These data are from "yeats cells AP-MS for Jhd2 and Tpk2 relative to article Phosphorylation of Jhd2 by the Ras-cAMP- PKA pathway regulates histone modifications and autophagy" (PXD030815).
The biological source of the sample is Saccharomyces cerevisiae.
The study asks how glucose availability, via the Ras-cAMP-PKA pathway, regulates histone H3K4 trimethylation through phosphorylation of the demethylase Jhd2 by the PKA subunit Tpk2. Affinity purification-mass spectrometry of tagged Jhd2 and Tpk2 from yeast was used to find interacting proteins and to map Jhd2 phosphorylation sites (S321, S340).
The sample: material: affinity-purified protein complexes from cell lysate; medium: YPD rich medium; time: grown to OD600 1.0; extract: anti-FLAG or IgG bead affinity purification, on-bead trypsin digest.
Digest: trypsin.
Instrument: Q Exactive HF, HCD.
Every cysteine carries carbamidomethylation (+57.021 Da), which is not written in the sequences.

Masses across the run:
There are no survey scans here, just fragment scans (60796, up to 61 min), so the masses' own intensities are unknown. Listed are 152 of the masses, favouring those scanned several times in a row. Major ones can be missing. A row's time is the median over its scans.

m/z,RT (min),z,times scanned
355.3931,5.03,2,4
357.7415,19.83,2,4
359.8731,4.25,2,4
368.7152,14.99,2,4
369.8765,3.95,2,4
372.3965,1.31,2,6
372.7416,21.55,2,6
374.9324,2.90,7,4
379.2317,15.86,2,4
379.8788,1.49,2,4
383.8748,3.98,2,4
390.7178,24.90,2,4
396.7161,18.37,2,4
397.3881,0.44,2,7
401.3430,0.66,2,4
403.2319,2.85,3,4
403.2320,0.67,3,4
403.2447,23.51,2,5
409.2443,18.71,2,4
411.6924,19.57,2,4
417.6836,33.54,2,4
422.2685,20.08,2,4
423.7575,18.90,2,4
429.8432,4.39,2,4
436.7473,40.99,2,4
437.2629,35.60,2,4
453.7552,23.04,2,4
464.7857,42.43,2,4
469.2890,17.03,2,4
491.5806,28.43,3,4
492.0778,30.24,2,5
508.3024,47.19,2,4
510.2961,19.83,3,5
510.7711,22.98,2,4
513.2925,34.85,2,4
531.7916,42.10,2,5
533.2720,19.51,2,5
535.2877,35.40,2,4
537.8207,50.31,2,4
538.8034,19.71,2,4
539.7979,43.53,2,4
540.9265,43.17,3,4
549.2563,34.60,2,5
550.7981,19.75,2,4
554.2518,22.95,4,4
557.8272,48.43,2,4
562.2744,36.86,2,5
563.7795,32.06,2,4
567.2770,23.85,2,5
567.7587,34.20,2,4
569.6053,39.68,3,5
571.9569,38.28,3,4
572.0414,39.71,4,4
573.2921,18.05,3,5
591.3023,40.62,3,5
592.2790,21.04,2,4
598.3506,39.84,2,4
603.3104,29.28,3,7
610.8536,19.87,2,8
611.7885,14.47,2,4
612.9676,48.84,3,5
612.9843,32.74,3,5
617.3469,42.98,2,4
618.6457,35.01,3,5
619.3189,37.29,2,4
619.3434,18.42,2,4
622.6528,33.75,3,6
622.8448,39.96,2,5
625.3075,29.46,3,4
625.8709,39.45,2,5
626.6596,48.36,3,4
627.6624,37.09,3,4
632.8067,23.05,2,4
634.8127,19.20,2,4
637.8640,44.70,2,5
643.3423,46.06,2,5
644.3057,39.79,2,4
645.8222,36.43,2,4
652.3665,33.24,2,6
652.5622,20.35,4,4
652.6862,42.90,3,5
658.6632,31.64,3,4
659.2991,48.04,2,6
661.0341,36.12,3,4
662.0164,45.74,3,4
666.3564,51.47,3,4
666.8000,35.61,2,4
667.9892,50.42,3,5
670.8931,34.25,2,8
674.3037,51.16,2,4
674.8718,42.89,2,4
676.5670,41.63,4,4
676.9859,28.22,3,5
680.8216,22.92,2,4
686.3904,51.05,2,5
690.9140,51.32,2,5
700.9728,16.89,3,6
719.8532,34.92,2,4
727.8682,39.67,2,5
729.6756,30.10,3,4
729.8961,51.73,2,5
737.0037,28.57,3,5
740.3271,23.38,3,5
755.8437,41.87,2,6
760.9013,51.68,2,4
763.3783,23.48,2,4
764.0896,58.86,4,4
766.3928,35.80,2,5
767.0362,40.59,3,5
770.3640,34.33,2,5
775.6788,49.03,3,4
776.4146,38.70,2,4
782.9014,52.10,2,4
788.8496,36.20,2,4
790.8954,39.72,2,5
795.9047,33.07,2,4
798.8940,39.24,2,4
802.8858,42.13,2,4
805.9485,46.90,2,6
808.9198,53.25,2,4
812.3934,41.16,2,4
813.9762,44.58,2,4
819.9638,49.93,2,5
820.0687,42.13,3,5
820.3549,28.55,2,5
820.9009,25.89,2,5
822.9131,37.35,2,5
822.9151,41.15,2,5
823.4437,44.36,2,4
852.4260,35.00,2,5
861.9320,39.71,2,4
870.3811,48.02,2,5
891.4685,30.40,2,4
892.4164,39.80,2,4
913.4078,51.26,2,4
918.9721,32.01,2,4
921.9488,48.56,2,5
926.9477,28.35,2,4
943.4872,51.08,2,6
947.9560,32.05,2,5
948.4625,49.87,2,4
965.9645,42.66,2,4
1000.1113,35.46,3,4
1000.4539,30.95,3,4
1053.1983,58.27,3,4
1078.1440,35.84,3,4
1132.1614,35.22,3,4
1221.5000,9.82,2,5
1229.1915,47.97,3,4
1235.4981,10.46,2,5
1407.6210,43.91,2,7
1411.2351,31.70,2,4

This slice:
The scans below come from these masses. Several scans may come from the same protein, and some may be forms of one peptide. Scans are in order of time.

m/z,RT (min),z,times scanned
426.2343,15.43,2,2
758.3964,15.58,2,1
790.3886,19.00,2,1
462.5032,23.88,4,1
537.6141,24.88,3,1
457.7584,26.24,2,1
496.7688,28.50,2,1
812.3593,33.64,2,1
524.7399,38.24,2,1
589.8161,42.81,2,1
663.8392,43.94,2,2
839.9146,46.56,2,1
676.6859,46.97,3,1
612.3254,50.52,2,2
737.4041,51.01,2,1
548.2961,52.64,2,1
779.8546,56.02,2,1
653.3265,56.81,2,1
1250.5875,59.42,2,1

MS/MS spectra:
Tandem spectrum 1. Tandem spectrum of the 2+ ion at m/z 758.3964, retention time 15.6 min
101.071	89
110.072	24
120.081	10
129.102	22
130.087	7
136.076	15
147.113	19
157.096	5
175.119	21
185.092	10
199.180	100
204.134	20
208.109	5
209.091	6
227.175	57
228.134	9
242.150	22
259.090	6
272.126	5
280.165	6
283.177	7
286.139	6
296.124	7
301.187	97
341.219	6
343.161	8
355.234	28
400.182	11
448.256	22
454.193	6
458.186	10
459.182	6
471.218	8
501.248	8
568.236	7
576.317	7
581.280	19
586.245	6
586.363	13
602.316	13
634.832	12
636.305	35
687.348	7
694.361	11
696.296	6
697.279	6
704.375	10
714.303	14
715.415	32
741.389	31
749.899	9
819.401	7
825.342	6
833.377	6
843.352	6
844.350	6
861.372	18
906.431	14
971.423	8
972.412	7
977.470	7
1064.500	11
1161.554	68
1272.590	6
Matched peaks: y1 +K (147.113), y2 +G (204.134), y3 +P (301.187), y4 +F (448.256), y5 +Q (576.317), y6 +Q (704.375), y7 +D (819.401), y8 +S (906.431), y9 +A (977.470), y10 +S (1064.500), y11 +P (1161.554), y11^2 (581.280), b2 +II (227.175), b3 +Q (355.234), y1-H2O (129.102), y1-NH3 (130.087), y3-H2O (283.177), y6-NH3 (687.348), y12-NH3 (1272.590), y12-H2O^2 (636.305), a2 (199.180), int(PS-CO) (157.096), int(PS) (185.092), int(IQ) (242.150), int(PSAS) (343.161), int(PSASD) (458.186), int(SDQQ) (459.182), int(QQFP) (501.248), int(PSASDQ) (586.245), imm(Q) (101.071), imm(F) (120.081)
Plausible peptides:
  IIQPSASDQQFPGK - 99%
Protein: Trafficking protein particle complex subunit 31 (TRS31, Q03337)

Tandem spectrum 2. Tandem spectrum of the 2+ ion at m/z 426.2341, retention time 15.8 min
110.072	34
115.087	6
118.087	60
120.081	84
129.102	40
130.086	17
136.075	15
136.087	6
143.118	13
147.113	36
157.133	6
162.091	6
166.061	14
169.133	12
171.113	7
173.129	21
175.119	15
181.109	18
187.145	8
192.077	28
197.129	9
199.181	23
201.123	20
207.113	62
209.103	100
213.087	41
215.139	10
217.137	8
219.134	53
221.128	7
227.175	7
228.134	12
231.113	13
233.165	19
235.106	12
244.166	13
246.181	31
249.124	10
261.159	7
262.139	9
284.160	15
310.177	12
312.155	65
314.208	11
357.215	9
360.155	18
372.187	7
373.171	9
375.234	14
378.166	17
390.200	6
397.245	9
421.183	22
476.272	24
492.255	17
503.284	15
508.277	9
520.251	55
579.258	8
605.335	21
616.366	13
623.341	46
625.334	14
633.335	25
Matched peaks: y1 +V (118.087), y2 +T (219.134), b2 +AH (209.103), b4 +PD (421.183), b5 +V (520.251), b6 +L (633.335), y2-H2O (201.123), y3-H2O (314.208), a2 (181.109), a5 (492.255), int(PDV) (312.155), imm(H) (110.072)
Plausible peptides:
  AHPDVLTV - 98%
Protein: Heat shock protein 104 (HSP104, P31539)

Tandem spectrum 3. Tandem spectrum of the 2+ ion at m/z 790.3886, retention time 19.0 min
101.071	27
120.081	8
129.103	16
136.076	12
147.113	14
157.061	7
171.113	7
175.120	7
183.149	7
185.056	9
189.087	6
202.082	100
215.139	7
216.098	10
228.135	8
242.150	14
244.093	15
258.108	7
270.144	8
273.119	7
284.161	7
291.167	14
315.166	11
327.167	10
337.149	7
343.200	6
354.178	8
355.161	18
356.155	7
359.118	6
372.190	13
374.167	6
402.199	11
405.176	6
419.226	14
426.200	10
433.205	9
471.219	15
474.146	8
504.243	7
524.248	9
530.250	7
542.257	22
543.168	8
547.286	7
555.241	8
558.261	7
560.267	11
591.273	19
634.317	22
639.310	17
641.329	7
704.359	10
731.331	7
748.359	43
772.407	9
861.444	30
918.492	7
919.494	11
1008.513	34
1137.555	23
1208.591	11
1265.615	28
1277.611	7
Matched peaks: y1 +K (147.113), y3 +GS (291.167), y4 +Q (419.226), y5 +Q (547.286), y6 +S (634.317), y7 +N (748.359), y8 +I (861.444), y9 +F (1008.513), y10 +E (1137.555), y11 +A (1208.591), y12 +G (1265.615), b2 +SN (202.082), b3 +L (315.166), b4 +G (372.190), y1-H2O (129.103), y4-NH3 (402.199), y7-NH3 (731.331), b2-NH3 (185.056), b4-H2O (354.178), b4-NH3 (355.161), b5-NH3 (426.200), b6-NH3 (555.241), int(LG) (171.113), int(SQ) (216.098), int(NL) (228.135), int(LGA) (242.150), int(GAE) (258.108), int(QGS) (273.119), int(GAEF) (405.176), int(EFIN) (504.243), imm(Q) (101.071), imm(F) (120.081)
Plausible peptides:
  SNLGAEFINSQQGSK - 99%
Protein: Heat shock protein 104 (HSP104, P31539)

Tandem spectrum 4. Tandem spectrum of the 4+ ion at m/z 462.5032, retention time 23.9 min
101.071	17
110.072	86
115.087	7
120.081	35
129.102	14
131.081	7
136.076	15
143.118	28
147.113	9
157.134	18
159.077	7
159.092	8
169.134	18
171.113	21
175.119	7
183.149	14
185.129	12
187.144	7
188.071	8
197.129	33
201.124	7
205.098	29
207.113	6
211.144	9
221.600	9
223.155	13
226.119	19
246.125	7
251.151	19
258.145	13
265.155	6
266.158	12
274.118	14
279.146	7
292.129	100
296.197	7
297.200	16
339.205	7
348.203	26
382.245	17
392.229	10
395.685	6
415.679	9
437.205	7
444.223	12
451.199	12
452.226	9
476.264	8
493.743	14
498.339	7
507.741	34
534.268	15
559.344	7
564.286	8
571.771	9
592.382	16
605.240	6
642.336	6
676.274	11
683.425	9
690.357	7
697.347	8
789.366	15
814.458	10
Matched peaks: y3 +HIL (382.245), y5 +PI (592.382), b2 +LA (185.129), b7 (789.366), b9^2 +PQ (507.741), b10^2 +L (564.286), a2 (157.134), int(PQL) (339.205), int(PIH) (348.203), int(HPQL) (476.264), imm(Q) (101.071), imm(H) (110.072)
Plausible peptides:
  LASDHQHPQLQPIHIL - 80%
  something else - 20%
Protein: Heat shock protein 104 (HSP104, P31539), if the peptide is right

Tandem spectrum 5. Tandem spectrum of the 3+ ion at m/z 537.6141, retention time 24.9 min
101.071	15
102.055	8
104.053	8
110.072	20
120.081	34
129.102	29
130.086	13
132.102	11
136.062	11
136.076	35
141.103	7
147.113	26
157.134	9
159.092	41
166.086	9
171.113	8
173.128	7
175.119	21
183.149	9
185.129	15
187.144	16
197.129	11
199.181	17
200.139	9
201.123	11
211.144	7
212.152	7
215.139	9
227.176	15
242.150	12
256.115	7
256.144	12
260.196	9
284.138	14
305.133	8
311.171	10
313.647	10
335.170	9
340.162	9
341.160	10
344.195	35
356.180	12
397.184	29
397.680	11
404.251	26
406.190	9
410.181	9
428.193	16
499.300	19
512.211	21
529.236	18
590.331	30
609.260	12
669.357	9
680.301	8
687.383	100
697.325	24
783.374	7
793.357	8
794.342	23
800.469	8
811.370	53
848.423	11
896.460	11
Matched peaks: y1 +K (147.113), y2 +L (260.196), y4 +GS (404.251), y5 +W (590.331), y6 +P (687.383), y6^2 (344.195), y7 +L (800.469), b4 (529.236), b5^2 +P (313.647), b6 +A (697.325), b7 +N (811.370), b7^2 (406.190), y1-H2O (129.102), y1-NH3 (130.086), b3-NH3 (397.184), b4-NH3 (512.211), b4-H2O^2 (256.115), b5-NH3 (609.260), b5-NH3^2 (305.133), b6-NH3 (680.301), b6-H2O^2 (340.162), b7-H2O (793.357), b7-NH3 (794.342), b7-NH3^2 (397.680), a1 (101.071), a7 (783.374), int(SL-CO) (173.128), int(LP-CO) (183.149), int(SL) (201.123), int(LP) (211.144), int(PW-CO) (256.144), int(PW) (284.138), int(PWG) (341.160), int(PWGS) (428.193), imm(E) (102.055), imm(W) (159.092)
Plausible peptides:
  QERDPANLPWGSLK - 99%
Protein: Glyceraldehyde-3-phosphate dehydrogenase 1 (TDH1, P00360)

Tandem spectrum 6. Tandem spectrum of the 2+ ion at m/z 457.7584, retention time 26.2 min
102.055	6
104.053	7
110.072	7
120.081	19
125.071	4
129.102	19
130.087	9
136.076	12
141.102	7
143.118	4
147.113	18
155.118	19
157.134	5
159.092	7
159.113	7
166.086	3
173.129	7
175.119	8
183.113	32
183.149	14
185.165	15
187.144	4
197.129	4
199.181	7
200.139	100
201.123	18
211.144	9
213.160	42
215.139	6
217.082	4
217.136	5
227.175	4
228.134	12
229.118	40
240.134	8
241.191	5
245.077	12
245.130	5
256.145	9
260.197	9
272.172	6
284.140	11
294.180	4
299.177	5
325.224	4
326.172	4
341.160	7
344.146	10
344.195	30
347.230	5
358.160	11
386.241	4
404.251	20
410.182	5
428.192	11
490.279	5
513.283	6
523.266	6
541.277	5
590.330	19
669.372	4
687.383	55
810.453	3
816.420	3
Against scan 5, this peptide measures about 696.32 Da lighter. Shared peaks include scan 5's y1, y2, y4, y5, y6 and y6^2.
Matched peaks: y1 +K (147.113), y2 +L (260.197), y3 +S (347.230), y4 +G (404.251), y5 +W (590.330), y6 +P (687.383), y6^2 (344.195), b2 +NL (228.134), y1-H2O (129.102), y1-NH3 (130.087), y4-H2O (386.241), y6-H2O (669.372), a2 (200.139), int(PWG) (341.160), int(PWGS) (428.192), int(PWGSL) (541.277), imm(W) (159.092)
Plausible peptides:
  NLPWGSLK - 99%
Protein: Glyceraldehyde-3-phosphate dehydrogenase 1 (TDH1, P00360)

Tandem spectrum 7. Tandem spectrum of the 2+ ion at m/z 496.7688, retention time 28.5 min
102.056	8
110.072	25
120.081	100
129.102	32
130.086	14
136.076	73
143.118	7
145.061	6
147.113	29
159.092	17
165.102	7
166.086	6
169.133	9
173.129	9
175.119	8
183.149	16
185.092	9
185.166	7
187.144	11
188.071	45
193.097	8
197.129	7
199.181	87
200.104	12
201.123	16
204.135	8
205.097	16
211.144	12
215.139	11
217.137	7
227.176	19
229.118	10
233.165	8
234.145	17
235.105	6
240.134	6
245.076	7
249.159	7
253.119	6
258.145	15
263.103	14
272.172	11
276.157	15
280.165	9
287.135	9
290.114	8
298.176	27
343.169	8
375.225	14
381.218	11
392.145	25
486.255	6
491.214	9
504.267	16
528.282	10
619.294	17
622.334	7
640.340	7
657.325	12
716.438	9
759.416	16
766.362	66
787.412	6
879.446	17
Matched peaks: y1 +K (147.113), y2 +E (276.157), y3 +V (375.225), y4 +E (504.267), y5 +D (619.294), y6 +F (766.362), y7 +L (879.446), b2 +LL (227.176), y1-H2O (129.102), y1-NH3 (130.086), y2-H2O (258.145), y4-H2O (486.255), a2 (199.181), int(FDE) (392.145), int(FDEV) (491.214), imm(E) (102.056), imm(F) (120.081)
Plausible peptides:
  LLFDEVEK - 99%
Protein: Heat shock protein 104 (HSP104, P31539)

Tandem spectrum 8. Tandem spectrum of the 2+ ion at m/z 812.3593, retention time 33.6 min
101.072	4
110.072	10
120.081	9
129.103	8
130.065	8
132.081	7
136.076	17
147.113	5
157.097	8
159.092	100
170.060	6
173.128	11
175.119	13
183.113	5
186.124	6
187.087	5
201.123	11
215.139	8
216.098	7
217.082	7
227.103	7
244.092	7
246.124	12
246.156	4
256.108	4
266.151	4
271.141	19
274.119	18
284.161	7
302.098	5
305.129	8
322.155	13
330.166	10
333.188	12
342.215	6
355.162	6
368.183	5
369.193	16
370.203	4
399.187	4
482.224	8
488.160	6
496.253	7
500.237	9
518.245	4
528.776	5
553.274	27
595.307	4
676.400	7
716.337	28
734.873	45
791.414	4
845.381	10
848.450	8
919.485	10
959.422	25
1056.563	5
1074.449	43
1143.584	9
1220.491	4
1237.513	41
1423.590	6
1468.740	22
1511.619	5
Matched peaks: y1 +R (175.119), y2 +A (246.156), y3 +S (333.188), y4 +Y (496.253), y5 +G (553.274), y6 +Y (716.337), y7 +E (845.381), y8 +N (959.422), y9 +D (1074.449), y10 +Y (1237.513), y11 +W (1423.590), b2 +IS (201.123), y10-NH3 (1220.491), b2-H2O (183.113), b3-H2O (369.193), a2 (173.128), int(NE-CO) (216.098), int(NE) (244.092), int(SW-CO) (246.124), int(SW-H2O) (256.108), int(SW) (274.119), imm(Y) (136.076), imm(W) (159.092)
Plausible peptides:
  ISWYDNEYGYSAR - 99%
Protein: Glyceraldehyde-3-phosphate dehydrogenase 1 (TDH1, P00360)

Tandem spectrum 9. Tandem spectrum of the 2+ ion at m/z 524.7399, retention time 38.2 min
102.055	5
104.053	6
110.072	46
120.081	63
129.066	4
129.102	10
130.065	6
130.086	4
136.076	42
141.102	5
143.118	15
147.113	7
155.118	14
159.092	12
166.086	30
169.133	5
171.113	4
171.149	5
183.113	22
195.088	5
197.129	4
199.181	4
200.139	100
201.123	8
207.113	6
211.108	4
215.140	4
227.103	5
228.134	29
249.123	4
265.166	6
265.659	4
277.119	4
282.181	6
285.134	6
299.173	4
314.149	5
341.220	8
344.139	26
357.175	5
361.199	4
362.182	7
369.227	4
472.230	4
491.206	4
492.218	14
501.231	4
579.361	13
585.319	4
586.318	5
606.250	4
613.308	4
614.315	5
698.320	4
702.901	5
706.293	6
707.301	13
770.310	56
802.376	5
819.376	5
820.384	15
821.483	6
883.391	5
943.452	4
Matched peaks: -
Plausible peptides: no confident match

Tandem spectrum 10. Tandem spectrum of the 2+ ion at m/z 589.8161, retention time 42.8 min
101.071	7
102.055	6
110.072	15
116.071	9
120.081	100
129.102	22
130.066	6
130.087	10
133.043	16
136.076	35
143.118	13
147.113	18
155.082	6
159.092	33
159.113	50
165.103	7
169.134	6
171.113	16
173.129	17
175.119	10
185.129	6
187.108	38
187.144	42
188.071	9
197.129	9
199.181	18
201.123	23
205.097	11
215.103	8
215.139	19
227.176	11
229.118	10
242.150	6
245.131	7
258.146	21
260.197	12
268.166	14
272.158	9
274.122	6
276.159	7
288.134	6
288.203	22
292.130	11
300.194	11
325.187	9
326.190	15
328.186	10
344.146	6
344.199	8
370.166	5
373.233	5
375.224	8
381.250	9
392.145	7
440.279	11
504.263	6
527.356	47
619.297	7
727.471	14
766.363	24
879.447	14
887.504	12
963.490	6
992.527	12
Compared with scan 7, this peptide measures about 186.09 Da heavier. The peaks in common include scan 7's y1, y2, y3, y4, y5, y6 and y7.
Matched peaks: y1 +K (147.113), y2 +E (276.159), y3 +V (375.224), y4 +E (504.263), y5 +D (619.297), y6 +F (766.363), y7 +L (879.447), y8 +L (992.527), b2 +SV (187.108), b3 +L (300.194), y1-H2O (129.102), y1-NH3 (130.087), y2-H2O (258.146), a2 (159.113), int(DEV) (344.146), int(FDE) (392.145), imm(E) (102.055), imm(F) (120.081)
Plausible peptides:
  SVLLFDEVEK - 99%
Protein: Heat shock protein 104 (HSP104, P31539)

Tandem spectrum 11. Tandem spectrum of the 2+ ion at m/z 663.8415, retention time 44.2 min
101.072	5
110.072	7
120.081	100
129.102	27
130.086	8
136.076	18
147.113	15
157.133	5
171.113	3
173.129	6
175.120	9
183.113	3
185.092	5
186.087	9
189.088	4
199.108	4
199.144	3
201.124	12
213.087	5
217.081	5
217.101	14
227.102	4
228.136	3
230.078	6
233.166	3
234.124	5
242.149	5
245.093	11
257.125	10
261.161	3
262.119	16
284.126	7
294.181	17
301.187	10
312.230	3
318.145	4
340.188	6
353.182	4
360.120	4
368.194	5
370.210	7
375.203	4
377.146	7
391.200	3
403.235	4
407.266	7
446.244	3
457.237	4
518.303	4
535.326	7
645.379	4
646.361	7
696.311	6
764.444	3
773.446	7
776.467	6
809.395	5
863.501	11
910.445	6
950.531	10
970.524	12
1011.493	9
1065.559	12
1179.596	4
Matched peaks: y1 +K (147.113), y2 +F (294.181), y3 +I (407.266), y4 +Q (535.326), y6 +IQ (776.467), y7 +S (863.501), y8 +S (950.531), y9 +D (1065.559), y10 +N (1179.596), b2 +FN (262.119), b3 +D (377.146), y1-H2O (129.102), y1-NH3 (130.086), y5-NH3 (646.361), b2-NH3 (245.093), b3-NH3 (360.120), a2 (234.124), int(SI-CO) (173.129), int(SI-H2O) (183.113), int(SI) (201.124), int(ND) (230.078), int(IF-CO) (233.166), int(IQ) (242.149), int(QQ) (257.125), int(IF) (261.161), int(IQQ) (370.210), int(SIQQ) (457.237), imm(Q) (101.072), imm(F) (120.081)
Plausible peptides:
  FNDSSIQQIFK - 90%
Protein: Heat shock protein 104 (HSP104, P31539)

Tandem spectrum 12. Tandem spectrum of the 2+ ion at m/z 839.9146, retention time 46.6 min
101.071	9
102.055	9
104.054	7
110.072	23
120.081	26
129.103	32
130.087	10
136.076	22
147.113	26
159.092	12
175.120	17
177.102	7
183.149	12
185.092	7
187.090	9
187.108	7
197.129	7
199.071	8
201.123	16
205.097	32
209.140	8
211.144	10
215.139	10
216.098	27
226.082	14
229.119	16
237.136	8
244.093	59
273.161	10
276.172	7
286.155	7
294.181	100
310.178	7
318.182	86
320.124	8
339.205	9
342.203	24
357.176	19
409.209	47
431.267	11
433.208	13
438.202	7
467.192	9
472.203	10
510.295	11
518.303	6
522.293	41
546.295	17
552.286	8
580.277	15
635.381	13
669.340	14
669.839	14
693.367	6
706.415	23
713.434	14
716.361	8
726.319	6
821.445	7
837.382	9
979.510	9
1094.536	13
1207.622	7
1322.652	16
Matched peaks: y1 +K (147.113), y2 +Y (310.178), y4 +SL (510.295), y6 +PV (706.415), y9 +DSA (979.510), y10 +D (1094.536), y11 +L (1207.622), y12 +D (1322.652), b2 +NE (244.093), b3 +I (357.176), b4 +D (472.203), y1-H2O (129.103), y1-NH3 (130.087), b2-H2O (226.082), a2 (216.098), int(IDL) (342.203), imm(E) (102.055), imm(Y) (136.076)
Plausible peptides:
  NEIDLDDSAPVSLYK - 99%
Protein: Nucleolar protein NET1 (NET1, P47035)

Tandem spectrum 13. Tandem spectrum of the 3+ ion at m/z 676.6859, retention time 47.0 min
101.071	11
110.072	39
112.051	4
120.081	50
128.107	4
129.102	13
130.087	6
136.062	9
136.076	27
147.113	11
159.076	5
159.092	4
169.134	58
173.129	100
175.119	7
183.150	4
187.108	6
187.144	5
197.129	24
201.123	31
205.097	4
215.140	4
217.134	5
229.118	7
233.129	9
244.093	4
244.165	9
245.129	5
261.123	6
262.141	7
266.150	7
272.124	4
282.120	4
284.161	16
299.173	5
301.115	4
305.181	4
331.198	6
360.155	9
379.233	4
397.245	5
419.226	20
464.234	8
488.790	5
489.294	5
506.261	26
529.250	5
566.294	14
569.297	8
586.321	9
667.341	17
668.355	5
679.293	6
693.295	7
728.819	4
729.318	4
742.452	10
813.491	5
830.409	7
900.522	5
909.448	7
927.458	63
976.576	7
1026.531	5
Matched peaks: y1 +K (147.113), y2 +P (244.165), y3 +S (331.198), y7 (742.452), y8 +A (813.491), y9 +S (900.522), b10^2 (529.250), y1-H2O (129.102), y1-NH3 (130.087), imm(Q) (101.071), imm(H) (110.072), imm(F) (120.081)
Plausible peptides:
  LGDTHASIFDASAGIQLSPK - 75%
  something else - 25%
Protein: Glyceraldehyde-3-phosphate dehydrogenase 1 (TDH1, P00360), if the peptide is right

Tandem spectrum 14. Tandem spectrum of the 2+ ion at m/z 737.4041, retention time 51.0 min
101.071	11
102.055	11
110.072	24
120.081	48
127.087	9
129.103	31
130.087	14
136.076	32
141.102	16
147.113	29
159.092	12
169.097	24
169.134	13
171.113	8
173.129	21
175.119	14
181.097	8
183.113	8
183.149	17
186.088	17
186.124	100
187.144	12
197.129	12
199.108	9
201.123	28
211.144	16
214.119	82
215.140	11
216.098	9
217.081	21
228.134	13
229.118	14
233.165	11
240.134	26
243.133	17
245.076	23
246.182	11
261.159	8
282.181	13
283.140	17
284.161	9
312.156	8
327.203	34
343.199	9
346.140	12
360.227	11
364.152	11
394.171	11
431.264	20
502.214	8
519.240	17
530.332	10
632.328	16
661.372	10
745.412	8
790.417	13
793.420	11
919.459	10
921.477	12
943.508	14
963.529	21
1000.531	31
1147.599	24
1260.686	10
Matched peaks: y1 +K (147.113), y4 +QED (519.240), y5 +I (632.328), y6 +L (745.412), y8 +PT (943.508), y9 +G (1000.531), y10 +F (1147.599), y11 +L (1260.686), b2 +NV (214.119), b3 +L (327.203), y1-H2O (129.103), y1-NH3 (130.087), y4-NH3 (502.214), a2 (186.124), int(VLF) (360.227), imm(Q) (101.071), imm(E) (102.055), imm(F) (120.081)
Plausible peptides:
  NVLFGPTLIQEDK - 99%
Protein: Putative zinc metalloprotease TRE2 (TRE2, Q08693)

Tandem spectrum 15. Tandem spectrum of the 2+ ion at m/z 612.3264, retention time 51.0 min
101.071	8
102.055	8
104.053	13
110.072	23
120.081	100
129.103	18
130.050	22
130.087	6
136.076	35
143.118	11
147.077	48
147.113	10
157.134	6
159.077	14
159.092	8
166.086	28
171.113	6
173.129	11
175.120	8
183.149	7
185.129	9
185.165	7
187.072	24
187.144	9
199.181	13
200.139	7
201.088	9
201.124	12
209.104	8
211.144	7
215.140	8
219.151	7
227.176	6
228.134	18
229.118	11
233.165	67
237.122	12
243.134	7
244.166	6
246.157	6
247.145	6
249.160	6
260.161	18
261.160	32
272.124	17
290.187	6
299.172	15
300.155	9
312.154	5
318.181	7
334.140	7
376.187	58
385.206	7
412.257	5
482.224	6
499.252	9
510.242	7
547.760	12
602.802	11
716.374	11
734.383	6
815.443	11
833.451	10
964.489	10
Matched peaks: y1 +Q (147.077), y2 +L (260.161), b2 +AH (209.104), b7 (734.383), b8 +V (833.451), b9 +M (964.489), y1-NH3 (130.050), y2-NH3 (243.134), b7-H2O (716.374), b8-H2O (815.443), int(PDV) (312.154), imm(Q) (101.071), imm(M) (104.053), imm(H) (110.072)
Plausible peptides:
  AHPDVLTVMLQ - 99%
Protein: Heat shock protein 104 (HSP104, P31539)

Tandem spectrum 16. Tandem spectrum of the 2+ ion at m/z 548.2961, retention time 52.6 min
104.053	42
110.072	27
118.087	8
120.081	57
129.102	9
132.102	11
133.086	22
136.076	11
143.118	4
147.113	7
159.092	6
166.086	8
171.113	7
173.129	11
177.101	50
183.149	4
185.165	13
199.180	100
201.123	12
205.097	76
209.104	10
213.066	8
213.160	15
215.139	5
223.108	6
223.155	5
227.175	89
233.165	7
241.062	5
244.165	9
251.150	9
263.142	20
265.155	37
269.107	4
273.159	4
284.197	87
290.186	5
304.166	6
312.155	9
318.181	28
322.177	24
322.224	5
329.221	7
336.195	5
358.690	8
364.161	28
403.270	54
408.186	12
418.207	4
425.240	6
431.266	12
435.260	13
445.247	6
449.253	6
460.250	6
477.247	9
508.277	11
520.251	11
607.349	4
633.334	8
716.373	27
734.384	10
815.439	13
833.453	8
Compared with scan 15, the neutral mass is about 128.06 Da lighter. The peaks in common include scan 15's b2, b7 and b8. Moved by the same mass: that scan's y2 to 132.102 (y1 here).
Matched peaks: y1 +L (132.102), y2 +M (263.142), b2 +AH (209.104), b5 +PDV (520.251), b6 +L (633.334), b7 +T (734.384), b8 +V (833.453), y4-H2O (445.247), b7-H2O (716.373), b7-H2O^2 (358.690), b8-H2O (815.439), imm(M) (104.053), imm(H) (110.072)
Plausible peptides:
  AHPDVLTVML - 85%
  something else - 15%
Protein: Heat shock protein 104 (HSP104, P31539)

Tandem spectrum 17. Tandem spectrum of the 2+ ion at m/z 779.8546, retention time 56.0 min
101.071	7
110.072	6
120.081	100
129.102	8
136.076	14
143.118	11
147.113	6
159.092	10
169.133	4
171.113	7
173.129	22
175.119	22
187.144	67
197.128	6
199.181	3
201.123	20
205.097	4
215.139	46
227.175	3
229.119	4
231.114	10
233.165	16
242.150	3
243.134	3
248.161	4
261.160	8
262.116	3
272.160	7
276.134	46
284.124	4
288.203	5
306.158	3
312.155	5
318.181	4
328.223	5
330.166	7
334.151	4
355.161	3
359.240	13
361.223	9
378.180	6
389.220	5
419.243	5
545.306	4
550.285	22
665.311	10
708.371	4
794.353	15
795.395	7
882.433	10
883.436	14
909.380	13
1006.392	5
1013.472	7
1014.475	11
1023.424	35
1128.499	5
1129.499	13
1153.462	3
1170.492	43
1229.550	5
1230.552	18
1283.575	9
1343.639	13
Matched peaks: y1 +R (175.119), y2 +I (288.203), y3 +M (419.243), y4 +M (550.285), y5 +D (665.311), y6 +E (794.353), y7 +D (909.380), y8 +N (1023.424), y9 +F (1170.492), y10 +L (1283.575), b3 +AGF (276.134), b4 +L (389.220), y8-NH3 (1006.392), y9-NH3 (1153.462), a2 (101.071), a4 (361.223), int(GF) (205.097), int(FL-CO) (233.165), int(FL) (261.160), int(FN) (262.116), int(GFL) (318.181), imm(F) (120.081)
Plausible peptides:
  AGFLFNDEDMMIR - 99%
Protein: Heat shock protein 104 (HSP104, P31539)

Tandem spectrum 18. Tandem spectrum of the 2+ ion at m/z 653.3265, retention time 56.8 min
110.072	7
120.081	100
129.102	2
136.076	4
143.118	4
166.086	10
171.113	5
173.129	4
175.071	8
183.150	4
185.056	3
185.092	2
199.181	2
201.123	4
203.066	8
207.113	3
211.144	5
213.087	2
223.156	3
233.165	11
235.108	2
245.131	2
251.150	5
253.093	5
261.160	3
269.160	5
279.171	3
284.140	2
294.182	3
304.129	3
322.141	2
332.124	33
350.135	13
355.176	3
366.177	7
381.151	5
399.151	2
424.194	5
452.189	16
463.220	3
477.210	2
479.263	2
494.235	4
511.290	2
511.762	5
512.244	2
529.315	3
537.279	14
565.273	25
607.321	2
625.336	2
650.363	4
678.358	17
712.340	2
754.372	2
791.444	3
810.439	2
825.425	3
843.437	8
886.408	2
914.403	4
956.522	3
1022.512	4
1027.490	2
Matched peaks: y1 +F (166.086), y2 +L (279.171), y4 +HI (529.315), y7 +AQD (843.437), y8 +I (956.522), b2 +DS (203.066), b3 +F (350.135), b4 +I (463.220), b8 (914.403), b9 +I (1027.490), y2-H2O (261.160), y7-H2O (825.425), b2-H2O (185.056), b3-H2O (332.124), a2 (175.071), a3 (322.141), a8 (886.408), int(SF-CO) (207.113), int(HI-CO) (223.156), int(SF) (235.108), int(HI) (251.150), int(DH) (253.093), int(DHI) (366.177), int(QDH) (381.151), int(AQDH) (452.189), int(DHIL) (479.263), int(QDHI) (494.235), imm(H) (110.072), imm(F) (120.081)
Plausible peptides:
  DSFIAQDHILF - 99%
Protein: Heat shock protein 104 (HSP104, P31539)

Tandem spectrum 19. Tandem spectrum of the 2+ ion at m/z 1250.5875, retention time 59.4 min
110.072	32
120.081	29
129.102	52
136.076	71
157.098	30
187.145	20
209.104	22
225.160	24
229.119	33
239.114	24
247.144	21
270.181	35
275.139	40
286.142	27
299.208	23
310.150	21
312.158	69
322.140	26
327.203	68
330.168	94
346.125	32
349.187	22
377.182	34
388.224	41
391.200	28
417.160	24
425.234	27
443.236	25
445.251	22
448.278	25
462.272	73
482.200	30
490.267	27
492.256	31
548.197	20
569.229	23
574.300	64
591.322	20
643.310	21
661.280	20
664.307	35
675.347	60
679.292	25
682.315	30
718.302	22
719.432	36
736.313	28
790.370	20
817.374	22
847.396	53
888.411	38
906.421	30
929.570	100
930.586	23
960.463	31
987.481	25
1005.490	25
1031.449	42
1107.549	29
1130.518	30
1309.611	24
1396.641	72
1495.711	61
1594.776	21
Matched peaks: y5 (574.300), y6 +T (675.347), y7 +D (790.370), y8 +G (847.396), y10 +FL (1107.549), y12 +SD (1309.611), y13 +S (1396.641), y14 +V (1495.711), y15 +V (1594.776), b2 +GV (157.098), b3 +L (270.181), b4 +G (327.203), b5 +Y (490.267), b9 (906.421), b10 +V (1005.490), b8-H2O (817.374), b9-H2O (888.411), b10-H2O (987.481), a2 (129.102), a4 (299.208), a5 (462.272), int(HA) (209.104), int(TH) (239.114), int(DAV) (286.142), int(THA) (310.150), int(GYT) (322.140), int(TED) (346.125), int(TEDA) (417.160), imm(H) (110.072), imm(F) (120.081), imm(Y) (136.076)
Plausible peptides:
  GVLGYTEDAVVSSDFLGDTHASIF - 90%
Protein: Glyceraldehyde-3-phosphate dehydrogenase 1 (TDH1, P00360)

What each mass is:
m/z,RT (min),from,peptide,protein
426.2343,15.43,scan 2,AHPDVLTV,HSP104
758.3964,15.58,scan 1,IIQPSASDQQFPGK,TRS31
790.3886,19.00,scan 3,SNLGAEFINSQQGSK,HSP104
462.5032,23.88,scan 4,LASDHQHPQLQPIHIL (uncertain),"HSP104, if the peptide is right"
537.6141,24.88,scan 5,QERDPANLPWGSLK,TDH1
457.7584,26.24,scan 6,NLPWGSLK,TDH1
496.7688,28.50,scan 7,LLFDEVEK,HSP104
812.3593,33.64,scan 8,ISWYDNEYGYSAR,TDH1
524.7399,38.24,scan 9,unknown,-
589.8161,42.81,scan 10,SVLLFDEVEK,HSP104
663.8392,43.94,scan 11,FNDSSIQQIFK,HSP104
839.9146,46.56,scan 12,NEIDLDDSAPVSLYK,NET1
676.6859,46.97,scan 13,LGDTHASIFDASAGIQLSPK (uncertain),"TDH1, if the peptide is right"
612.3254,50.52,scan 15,AHPDVLTVMLQ,HSP104
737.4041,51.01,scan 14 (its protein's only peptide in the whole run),NVLFGPTLIQEDK,TRE2 (rests on one peptide)
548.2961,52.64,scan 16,AHPDVLTVML,HSP104
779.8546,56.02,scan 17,AGFLFNDEDMMIR,HSP104
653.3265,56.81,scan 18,DSFIAQDHILF,HSP104
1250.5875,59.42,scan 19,GVLGYTEDAVVSSDFLGDTHASIF,TDH1

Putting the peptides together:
- Scans 2, 3, 7, 10, 11, 15, 16, 17 and 18: 9 peptides of Heat shock protein 104 (HSP104, P31539). These scans cover residues 108-118, 121-131, 628-640, 681-701 and 727-741 of its 908 residues. Scan 4 may belong here too.
- Scans 5, 6, 8 and 19: 4 peptides of Glyceraldehyde-3-phosphate dehydrogenase 1 (TDH1, P00360). These scans cover residues 76-89, 270-293 and 309-321 of its 332 residues. Scan 13 may belong here too.